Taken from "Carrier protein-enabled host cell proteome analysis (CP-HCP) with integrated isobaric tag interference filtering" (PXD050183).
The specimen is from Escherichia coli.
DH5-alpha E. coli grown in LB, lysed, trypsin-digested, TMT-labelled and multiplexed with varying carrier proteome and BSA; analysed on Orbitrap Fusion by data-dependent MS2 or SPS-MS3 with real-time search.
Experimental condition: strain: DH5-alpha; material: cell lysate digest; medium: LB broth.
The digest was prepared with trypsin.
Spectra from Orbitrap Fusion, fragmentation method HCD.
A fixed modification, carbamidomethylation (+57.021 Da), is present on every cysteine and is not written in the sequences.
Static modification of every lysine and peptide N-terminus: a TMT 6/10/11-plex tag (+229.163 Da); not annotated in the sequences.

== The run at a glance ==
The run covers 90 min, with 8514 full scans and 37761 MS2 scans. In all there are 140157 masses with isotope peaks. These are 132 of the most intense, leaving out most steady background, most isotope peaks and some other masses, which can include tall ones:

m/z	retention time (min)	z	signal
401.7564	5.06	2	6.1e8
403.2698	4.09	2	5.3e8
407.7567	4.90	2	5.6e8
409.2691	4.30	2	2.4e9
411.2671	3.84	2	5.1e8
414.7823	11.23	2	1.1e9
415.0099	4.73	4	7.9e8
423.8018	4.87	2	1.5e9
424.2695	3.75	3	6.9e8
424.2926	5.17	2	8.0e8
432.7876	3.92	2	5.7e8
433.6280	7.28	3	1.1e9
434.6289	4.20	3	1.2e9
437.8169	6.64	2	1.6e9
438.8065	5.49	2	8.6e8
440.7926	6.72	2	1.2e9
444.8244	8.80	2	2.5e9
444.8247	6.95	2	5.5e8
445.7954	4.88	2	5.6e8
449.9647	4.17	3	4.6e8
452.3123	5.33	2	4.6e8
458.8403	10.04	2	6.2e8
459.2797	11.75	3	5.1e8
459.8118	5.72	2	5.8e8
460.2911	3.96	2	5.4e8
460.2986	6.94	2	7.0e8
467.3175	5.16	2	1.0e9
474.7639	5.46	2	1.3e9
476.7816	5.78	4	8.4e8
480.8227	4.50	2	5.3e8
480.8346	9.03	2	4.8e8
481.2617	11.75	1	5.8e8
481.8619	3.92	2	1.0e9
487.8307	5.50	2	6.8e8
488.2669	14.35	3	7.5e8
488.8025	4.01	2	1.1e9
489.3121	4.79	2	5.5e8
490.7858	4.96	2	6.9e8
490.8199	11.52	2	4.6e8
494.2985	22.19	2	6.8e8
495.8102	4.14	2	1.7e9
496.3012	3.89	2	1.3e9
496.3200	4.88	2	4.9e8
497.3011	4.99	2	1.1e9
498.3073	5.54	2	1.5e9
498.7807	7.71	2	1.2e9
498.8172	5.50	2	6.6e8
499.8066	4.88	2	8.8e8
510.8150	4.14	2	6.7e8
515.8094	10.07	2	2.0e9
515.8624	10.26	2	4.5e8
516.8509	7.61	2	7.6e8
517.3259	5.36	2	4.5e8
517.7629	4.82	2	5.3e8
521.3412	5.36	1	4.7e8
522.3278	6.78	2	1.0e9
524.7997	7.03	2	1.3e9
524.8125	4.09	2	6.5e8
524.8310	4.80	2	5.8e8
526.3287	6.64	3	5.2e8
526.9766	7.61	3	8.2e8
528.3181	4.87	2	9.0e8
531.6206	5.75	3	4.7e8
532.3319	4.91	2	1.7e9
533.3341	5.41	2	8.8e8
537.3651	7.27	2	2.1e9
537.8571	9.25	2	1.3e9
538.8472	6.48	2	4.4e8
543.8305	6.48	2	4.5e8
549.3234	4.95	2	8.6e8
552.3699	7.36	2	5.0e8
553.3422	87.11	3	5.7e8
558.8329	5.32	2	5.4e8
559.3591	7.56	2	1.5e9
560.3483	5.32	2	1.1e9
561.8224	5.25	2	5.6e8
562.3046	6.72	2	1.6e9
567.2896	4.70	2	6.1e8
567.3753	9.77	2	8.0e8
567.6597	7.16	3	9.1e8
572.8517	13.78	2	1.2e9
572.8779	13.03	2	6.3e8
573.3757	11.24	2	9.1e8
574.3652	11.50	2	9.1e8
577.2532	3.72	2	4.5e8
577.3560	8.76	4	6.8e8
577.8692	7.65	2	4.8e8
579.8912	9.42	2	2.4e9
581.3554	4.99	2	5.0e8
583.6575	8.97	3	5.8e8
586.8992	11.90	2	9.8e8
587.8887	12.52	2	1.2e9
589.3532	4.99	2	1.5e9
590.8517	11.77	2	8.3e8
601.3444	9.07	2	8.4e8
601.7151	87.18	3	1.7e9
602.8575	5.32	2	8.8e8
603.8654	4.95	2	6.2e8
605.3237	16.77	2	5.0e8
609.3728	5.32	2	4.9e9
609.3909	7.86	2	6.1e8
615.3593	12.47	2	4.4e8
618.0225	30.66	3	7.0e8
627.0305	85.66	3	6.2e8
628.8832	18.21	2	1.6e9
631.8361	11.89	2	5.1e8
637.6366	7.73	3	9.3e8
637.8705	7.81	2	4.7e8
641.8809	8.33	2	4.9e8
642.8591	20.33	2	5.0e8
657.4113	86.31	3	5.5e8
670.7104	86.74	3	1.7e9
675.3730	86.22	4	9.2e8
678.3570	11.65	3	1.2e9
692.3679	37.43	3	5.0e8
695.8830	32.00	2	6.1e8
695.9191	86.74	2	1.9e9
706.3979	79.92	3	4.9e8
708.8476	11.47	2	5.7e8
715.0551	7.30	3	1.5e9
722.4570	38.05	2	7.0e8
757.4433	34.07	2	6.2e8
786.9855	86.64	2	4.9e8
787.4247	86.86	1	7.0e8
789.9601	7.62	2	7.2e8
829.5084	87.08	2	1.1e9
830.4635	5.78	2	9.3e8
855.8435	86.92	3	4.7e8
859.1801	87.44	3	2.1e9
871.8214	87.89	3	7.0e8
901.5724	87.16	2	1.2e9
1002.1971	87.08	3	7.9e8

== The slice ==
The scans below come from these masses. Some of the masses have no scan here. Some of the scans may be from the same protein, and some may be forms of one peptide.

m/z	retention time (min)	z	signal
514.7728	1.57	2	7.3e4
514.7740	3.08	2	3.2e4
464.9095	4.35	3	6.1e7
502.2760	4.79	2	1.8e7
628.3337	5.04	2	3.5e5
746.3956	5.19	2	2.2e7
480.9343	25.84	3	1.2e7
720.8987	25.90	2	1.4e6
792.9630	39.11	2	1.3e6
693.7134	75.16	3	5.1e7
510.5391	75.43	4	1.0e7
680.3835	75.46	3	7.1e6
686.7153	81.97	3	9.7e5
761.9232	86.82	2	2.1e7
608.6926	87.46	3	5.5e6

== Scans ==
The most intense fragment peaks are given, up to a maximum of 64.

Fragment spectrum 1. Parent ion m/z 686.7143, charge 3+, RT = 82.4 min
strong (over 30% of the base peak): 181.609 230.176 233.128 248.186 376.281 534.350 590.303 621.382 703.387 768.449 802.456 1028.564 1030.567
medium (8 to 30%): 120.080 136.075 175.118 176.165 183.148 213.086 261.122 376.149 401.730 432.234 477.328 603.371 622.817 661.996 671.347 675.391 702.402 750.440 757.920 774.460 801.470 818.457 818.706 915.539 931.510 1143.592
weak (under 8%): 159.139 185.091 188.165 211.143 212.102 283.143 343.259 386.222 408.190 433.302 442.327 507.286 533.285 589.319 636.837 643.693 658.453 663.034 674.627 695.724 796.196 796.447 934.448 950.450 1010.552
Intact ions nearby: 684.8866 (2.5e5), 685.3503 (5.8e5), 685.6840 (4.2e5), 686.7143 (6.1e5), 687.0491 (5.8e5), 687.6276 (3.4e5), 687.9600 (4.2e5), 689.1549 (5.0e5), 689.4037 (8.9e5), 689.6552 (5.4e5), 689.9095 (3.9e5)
Top candidate: SN(deam)TGLVIDPYFSGTK (near certain, 98%)
From: Glycerol kinase (glpK, P0A6F4)
Explained peaks:
ion	m/z
immonium F	120.080
immonium Y	136.075
internal DP-CO	185.091
internal DP	213.086
y1	376.281
b2	432.234
y2	477.328
b3	533.285
y3	534.350
b4	590.303
y4-H2O	603.371
y4	621.382
a5	675.391
b5	703.387
y5-H2O	750.440
y5	768.449
a6	774.460
b6	802.456
b7	915.539
y6	931.510
y7-H2O	1010.552
y7	1028.564
b8	1030.567
y8	1143.592

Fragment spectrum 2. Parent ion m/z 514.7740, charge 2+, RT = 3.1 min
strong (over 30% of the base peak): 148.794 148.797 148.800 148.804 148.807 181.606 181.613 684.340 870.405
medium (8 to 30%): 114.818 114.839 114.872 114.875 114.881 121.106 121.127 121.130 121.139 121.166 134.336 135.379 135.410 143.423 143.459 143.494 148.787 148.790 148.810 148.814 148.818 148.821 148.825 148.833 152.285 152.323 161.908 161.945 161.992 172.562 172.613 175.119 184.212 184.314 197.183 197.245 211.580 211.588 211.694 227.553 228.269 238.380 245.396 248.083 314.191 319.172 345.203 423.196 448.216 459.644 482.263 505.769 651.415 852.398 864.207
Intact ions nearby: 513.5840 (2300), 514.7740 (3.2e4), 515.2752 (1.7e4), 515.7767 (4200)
Top candidate: DHVEGSR (toss-up, 55%)
From: Glycerol kinase (glpK, P0A6F4), if the peptide is right
Explained peaks:
ion	m/z
y1	175.119
y3	319.172
b1	345.203
y4	448.216
b2	482.263
prec-H2O^2	505.769
y6	684.340

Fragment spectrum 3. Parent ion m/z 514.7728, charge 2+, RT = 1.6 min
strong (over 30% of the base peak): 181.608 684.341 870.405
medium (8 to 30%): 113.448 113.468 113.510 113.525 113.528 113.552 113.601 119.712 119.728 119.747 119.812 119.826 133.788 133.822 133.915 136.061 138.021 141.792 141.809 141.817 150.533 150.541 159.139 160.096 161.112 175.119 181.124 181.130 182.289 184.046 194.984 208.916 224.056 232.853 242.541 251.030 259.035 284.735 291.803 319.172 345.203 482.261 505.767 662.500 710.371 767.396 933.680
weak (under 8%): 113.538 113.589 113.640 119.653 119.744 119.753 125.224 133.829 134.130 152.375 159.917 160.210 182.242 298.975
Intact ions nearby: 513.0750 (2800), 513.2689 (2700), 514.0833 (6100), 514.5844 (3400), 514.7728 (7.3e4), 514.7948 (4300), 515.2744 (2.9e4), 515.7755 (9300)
Top candidate: DHVEGSR (very likely, 90%)
From: Glycerol kinase (glpK, P0A6F4)
Explained peaks:
ion	m/z
y1	175.119
y3	319.172
b1	345.203
b2	482.261
prec-H2O^2	505.767
y6	684.341
b4	710.371
b5	767.396

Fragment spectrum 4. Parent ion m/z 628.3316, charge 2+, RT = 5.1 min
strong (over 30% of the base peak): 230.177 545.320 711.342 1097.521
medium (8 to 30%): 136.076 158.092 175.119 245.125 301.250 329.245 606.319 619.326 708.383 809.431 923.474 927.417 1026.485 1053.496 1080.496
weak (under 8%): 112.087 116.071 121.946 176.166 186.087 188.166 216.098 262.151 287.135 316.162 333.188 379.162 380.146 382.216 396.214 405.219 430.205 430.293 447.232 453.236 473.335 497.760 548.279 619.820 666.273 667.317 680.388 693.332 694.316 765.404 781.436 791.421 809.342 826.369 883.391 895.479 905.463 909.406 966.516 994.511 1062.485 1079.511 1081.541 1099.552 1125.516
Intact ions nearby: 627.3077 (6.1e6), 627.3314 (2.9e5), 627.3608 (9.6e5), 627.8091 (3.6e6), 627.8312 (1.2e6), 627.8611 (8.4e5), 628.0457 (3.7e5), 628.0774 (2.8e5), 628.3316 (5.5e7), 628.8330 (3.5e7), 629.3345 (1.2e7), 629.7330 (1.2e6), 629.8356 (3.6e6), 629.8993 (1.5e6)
Top candidate: VTDYTNASR (near certain, 99%)
From: Glycerol kinase (glpK, P0A6F4)
Explained peaks:
ion	m/z
immonium R-NH3	112.087
immonium Y	136.076
y1-NH3	158.092
y1	175.119
internal NA	186.087
internal TN	216.098
y2-NH3	245.125
y2	262.151
internal TNA	287.135
y3-NH3	316.162
y3	333.188
internal YTN	379.162
internal TDY	380.146
y4-NH3	430.205
y4	447.232
b3	545.320
y5	548.279
prec-H2O^2	619.326
prec-NH3^2	619.820
y6-H2O	693.332
y6-NH3	694.316
b4	708.383
y6	711.342
b5-H2O	791.421
y7-NH3	809.342
b5	809.431
y7	826.369
a6	895.479
b6-H2O	905.463
y8-H2O	909.406
b6	923.474
y8	927.417
a7	966.516
b7	994.511
b8	1081.541

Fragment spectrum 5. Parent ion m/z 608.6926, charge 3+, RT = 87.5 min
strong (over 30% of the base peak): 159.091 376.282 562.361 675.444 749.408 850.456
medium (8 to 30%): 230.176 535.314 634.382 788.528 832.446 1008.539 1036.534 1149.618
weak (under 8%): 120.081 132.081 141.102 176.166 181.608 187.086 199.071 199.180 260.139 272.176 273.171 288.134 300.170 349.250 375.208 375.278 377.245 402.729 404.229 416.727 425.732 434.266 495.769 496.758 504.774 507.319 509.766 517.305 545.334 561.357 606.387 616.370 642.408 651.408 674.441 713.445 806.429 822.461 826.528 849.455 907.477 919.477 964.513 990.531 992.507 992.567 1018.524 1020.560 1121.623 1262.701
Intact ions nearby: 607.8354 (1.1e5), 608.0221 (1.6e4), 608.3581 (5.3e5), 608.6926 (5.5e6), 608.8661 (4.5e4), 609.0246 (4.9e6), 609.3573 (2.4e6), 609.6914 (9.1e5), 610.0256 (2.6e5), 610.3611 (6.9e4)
Top candidate: FGTVDTWLIWK (near certain, 99%)
From: Glycerol kinase (glpK, P0A6F4)
Explained peaks:
ion	m/z
immonium F	120.081
immonium W	159.091
internal TW-CO	260.139
internal WL-CO	272.176
y2-NH3^2	273.171
internal TW	288.134
internal WL	300.170
a1	349.250
y1	376.282
b1	377.245
b2	434.266
a3	507.319
b3-H2O	517.305
b3	535.314
y2-NH3	545.334
y2	562.361
a4	606.387
b4-H2O	616.370
b4	634.382
y3	675.444
b5	749.408
y4	788.528
a6	822.461
b6-H2O	832.446
b6	850.456
a7	1008.539
b7-H2O	1018.524
b7	1036.534
a8	1121.623
b8	1149.618
b9	1262.701

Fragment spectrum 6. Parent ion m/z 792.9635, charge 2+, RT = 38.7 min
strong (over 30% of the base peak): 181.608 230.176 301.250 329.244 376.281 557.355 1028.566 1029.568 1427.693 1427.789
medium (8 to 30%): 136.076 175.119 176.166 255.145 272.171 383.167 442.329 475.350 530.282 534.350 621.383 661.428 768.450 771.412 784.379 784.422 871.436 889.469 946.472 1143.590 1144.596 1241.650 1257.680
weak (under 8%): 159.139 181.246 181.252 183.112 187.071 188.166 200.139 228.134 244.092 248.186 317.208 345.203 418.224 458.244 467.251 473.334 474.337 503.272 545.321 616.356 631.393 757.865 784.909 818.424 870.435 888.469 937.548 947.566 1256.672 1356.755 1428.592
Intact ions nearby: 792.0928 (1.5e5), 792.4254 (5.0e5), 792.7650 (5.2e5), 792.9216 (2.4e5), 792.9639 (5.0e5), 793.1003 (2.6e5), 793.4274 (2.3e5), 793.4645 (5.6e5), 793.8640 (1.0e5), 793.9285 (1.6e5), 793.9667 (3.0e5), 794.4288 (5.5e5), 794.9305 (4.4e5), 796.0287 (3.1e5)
Against scan 1, this peptide measures about 473.21 Da lighter. Recurring here: that scan's y1, y3, y4, y5, y7 and y8. Shifted by that mass: that scan's b6 to 329.244 (b1 here), b7 to 442.329 (b2 here), b8 to 557.355 (b3 here).
Top candidate: VIDPYFSGTK (near certain, 99%)
From: Glycerol kinase (glpK, P0A6F4)
Explained peaks:
ion	m/z
immonium Y	136.076
a1	301.250
b1	329.244
y1	376.281
b2	442.329
y3	534.350
b3	557.355
y4	621.383
y5	768.450
y7	1028.566
y8	1143.590
y9	1256.672

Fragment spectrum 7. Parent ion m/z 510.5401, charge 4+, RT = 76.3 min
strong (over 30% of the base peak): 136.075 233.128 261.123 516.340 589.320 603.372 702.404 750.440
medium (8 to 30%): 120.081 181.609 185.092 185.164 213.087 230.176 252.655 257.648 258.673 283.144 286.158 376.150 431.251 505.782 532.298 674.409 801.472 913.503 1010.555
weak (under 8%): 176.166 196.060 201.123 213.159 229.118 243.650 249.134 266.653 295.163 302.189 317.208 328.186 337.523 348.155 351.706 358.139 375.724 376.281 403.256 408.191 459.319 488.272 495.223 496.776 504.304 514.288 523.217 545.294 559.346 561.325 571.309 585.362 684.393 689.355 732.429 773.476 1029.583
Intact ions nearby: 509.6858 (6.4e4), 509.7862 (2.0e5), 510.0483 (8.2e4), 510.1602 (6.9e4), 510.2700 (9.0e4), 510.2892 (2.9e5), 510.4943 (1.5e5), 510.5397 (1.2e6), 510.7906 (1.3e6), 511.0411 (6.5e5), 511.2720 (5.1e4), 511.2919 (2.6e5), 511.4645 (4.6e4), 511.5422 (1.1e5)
Top candidate: SNTGLVIDPYFSGT(-h2o)K (very likely, 90%)
From: Glycerol kinase (glpK, P0A6F4)
Explained peaks:
ion	m/z
immonium F	120.081
immonium Y	136.075
internal LV-CO	185.164
internal LV	213.159
y3^2	258.673
y4^2	302.189
b1	317.208
y5^2	375.724
y1	376.281
a2	403.256
b2	431.251
y2	459.319
y7-H2O^2	496.776
a3	504.304
y7^2	505.782
b3-H2O	514.288
y3	516.340
b3	532.298
a4	561.325
b4-H2O	571.309
y4-H2O	585.362
b4	589.320
y4	603.372
a5	674.409
b5-H2O	684.393
b5	702.404
y5-H2O	732.429
y5	750.440
a6	773.476
b6	801.472
y6	913.503
y7	1010.555
b8	1029.583

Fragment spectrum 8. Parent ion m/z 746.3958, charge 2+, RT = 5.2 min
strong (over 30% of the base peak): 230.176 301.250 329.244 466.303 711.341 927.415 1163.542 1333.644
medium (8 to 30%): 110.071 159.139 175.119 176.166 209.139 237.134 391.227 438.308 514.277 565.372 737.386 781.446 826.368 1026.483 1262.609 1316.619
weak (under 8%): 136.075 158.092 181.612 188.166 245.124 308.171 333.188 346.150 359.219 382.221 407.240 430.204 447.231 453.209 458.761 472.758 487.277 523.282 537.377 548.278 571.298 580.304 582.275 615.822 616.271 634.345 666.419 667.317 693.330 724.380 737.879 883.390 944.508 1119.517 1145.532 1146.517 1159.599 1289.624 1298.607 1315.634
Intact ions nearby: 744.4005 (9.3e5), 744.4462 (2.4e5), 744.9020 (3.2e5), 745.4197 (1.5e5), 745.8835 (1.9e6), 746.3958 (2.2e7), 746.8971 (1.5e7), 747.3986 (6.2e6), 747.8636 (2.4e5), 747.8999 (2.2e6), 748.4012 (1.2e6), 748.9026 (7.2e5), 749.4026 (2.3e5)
Against scan 4, this peptide measures about 236.13 Da heavier. Recurring here: that scan's y1, y3, y4, y5, y6, y7 and y8. Moved by the same mass: that scan's b3 to 781.446 (b5 here), b4 to 944.508 (b6 here), b6 to 1159.599 (b8 here).
Top candidate: VHVTDYTNASR (near certain, 99%)
From: Glycerol kinase (glpK, P0A6F4)
Explained peaks:
ion	m/z
immonium H	110.071
immonium Y	136.075
y1-NH3	158.092
y1	175.119
internal HV-CO	209.139
internal HV	237.134
y2-NH3	245.124
a1	301.250
b1	329.244
y3	333.188
b5-H2O^2	382.221
b5^2	391.227
y4-NH3	430.204
a2	438.308
y4	447.231
internal HVTD	453.209
b2	466.303
b6^2	472.758
b7-H2O^2	514.277
b7^2	523.282
a3	537.377
y5	548.278
b3	565.372
b8-H2O^2	571.298
b8^2	580.304
y10^2	582.275
b9^2	615.822
b4	666.419
y6-H2O	693.330
y6	711.341
prec-H2O^2	737.386
prec-NH3^2	737.879
b5	781.446
y7	826.368
y8	927.415
b6	944.508
y9	1026.483
y10-H2O	1145.532
y10-NH3	1146.517
b8	1159.599
y10	1163.542

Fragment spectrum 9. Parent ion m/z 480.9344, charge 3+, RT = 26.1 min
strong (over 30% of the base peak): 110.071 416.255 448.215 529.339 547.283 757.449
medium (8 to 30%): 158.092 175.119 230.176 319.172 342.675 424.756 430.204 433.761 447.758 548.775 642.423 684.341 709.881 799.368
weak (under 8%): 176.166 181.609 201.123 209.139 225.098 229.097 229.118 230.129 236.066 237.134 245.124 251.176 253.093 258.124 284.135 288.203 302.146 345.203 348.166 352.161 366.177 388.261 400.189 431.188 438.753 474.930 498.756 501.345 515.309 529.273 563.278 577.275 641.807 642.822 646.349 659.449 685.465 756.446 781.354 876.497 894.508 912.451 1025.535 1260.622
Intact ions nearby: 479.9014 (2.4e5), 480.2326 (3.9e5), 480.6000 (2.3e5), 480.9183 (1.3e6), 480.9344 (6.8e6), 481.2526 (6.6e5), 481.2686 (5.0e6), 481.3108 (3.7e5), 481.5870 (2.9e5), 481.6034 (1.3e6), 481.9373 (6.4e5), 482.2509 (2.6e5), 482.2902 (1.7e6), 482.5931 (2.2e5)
Relative to scan 3, this peptide measures about 412.25 Da heavier. The peaks in common include that scan's y1, y3 and y6. Moved by the same mass: scan 3's b1 to 757.449 (b4 here), b2 to 894.508 (b5 here).
Top candidate: WILDHVEGSR (near certain, 99%)
From: Glycerol kinase (glpK, P0A6F4)
Explained peaks:
ion	m/z
immonium H	110.071
y1-NH3	158.092
y1	175.119
internal LD-CO	201.123
internal HV-CO	209.139
internal DH-CO	225.098
internal LD	229.118
internal HV	237.134
y2-NH3	245.124
internal DH	253.093
y3-NH3	302.146
y3	319.172
y6^2	342.675
internal DHV	352.161
internal LDH	366.177
y7^2	400.189
y4-H2O	430.204
y4-NH3	431.188
b5-H2O^2	438.753
b5^2	447.758
y4	448.215
prec-H2O^3	474.930
y5-H2O	529.273
b2	529.339
y5	547.283
b3	642.423
y6	684.341
b4	757.449
y7-H2O	781.354
y7	799.368
b5-H2O	876.497
b5	894.508
y8	912.451
y9	1025.535

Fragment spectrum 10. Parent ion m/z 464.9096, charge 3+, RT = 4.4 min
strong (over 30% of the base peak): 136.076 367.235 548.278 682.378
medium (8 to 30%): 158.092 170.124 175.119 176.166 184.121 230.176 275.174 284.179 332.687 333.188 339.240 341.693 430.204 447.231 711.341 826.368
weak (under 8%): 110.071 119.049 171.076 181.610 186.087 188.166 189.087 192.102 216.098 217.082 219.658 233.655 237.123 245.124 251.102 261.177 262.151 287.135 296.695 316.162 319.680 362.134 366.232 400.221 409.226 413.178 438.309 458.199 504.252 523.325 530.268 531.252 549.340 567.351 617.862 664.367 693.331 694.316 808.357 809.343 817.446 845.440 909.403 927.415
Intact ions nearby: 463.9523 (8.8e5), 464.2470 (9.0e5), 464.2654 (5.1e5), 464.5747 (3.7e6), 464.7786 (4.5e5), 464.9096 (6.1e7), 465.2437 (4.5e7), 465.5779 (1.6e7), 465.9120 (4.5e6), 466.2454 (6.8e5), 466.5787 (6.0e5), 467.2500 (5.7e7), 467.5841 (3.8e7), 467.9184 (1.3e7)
Relative to scan 8, the neutral mass is about 99.07 Da lighter. The peaks in common include that scan's y1, y3, y4, y5, y6, y7 and y8. Moved by the same mass, divided by the ion's charge: scan 8's b2 to 367.235 (b1 here), b4 to 567.351 (b3 here), b5 to 682.378 (b4 here), b5^2 to 341.693 (b4^2 here), b6 to 845.440 (b5 here).
Top candidate: HVTDYTNASR (near certain, 99%)
From: Glycerol kinase (glpK, P0A6F4)
Explained peaks:
ion	m/z
immonium H	110.071
immonium Y	136.076
y1-NH3	158.092
y1	175.119
b1^2	184.121
internal NA	186.087
internal TD-CO	189.087
internal TN	216.098
internal TD	217.082
b2^2	233.655
y2-NH3	245.124
y2	262.151
b3-H2O^2	275.174
b3^2	284.179
internal TNA	287.135
y3-NH3	316.162
b4-H2O^2	332.687
y3	333.188
a1	339.240
b4^2	341.693
b1	367.235
y4-NH3	430.204
a2	438.309
y4	447.231
y5-H2O	530.268
y5-NH3	531.252
y5	548.278
b3-H2O	549.340
b3	567.351
b4-H2O	664.367
b4	682.378
y6-H2O	693.331
y6-NH3	694.316
y6	711.341
y7-H2O	808.357
y7-NH3	809.343
a5	817.446
y7	826.368
b5	845.440
y8-H2O	909.403
y8	927.415

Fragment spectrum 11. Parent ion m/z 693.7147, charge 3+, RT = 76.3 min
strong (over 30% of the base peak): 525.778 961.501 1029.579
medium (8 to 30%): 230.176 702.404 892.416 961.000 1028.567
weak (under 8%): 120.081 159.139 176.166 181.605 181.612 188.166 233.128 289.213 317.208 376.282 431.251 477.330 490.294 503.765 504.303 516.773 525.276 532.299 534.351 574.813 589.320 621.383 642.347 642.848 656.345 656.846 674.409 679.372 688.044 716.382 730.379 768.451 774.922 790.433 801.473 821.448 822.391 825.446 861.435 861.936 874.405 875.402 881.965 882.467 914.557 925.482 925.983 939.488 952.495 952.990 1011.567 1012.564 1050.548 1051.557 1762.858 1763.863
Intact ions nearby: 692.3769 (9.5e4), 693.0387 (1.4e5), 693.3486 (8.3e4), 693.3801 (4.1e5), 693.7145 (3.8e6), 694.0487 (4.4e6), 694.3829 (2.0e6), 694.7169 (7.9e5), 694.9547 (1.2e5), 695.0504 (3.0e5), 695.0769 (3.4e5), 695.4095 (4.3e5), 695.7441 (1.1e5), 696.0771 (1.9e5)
Relative to scan 1, this peptide measures about 21.00 Da heavier. Shared peaks include scan 1's y1, y2, y3, y4, y5 and y7. Shifted by that mass: that scan's b8 to 1051.557.
Top candidate: SNTGLVIDPYFSGTK, carrying a sodium ion in place of a proton (+21.982 Da) at an undetermined site (very likely, 90%)
From: Glycerol kinase (glpK, P0A6F4)
Explained peaks:
ion	m/z
immonium F	120.081
a1	289.213
b1	317.208
y1	376.282
b2	431.251
y2	477.330
a3	504.303
b3	532.299
y3	534.351
b4	589.320
y4	621.383
a5	674.409
prec-NH3^3	688.044
b5	702.404
y5	768.451
b6	801.473
y14^2	881.965
b7	914.557
y7	1028.567
b8	1051.557

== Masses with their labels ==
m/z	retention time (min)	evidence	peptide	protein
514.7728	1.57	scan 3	DHVEGSR	glpK
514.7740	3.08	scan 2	DHVEGSR (uncertain)	glpK, if the peptide is right
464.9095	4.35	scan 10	HVTDYTNASR	glpK
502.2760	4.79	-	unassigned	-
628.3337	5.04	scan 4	VTDYTNASR	glpK
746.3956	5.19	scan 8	VHVTDYTNASR	glpK
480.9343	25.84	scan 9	WILDHVEGSR	glpK
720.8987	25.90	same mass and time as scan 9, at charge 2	WILDHVEGSR	glpK
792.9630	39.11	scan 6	VIDPYFSGTK	glpK
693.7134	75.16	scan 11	SNTGLVIDPYFSGTK plus a sodium ion in place of a proton (+21.982 Da), site not determined	glpK
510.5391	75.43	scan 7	SNTGLVIDPYFSGT(-h2o)K	glpK
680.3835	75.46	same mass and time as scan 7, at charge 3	SNTGLVIDPYFSGT(-h2o)K	glpK
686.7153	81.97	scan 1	SN(deam)TGLVIDPYFSGTK	glpK
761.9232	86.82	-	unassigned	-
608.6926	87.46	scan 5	FGTVDTWLIWK	glpK

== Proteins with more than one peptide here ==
- Scans 1, 3, 4, 5, 6, 7, 8, 9, 10 and 11: 8 peptides of Glycerol kinase (glpK, P0A6F4). These scans cover residues 127-141, 144-153, 163-173 and 179-189 of its 502 residues. Scan 2 may belong here too.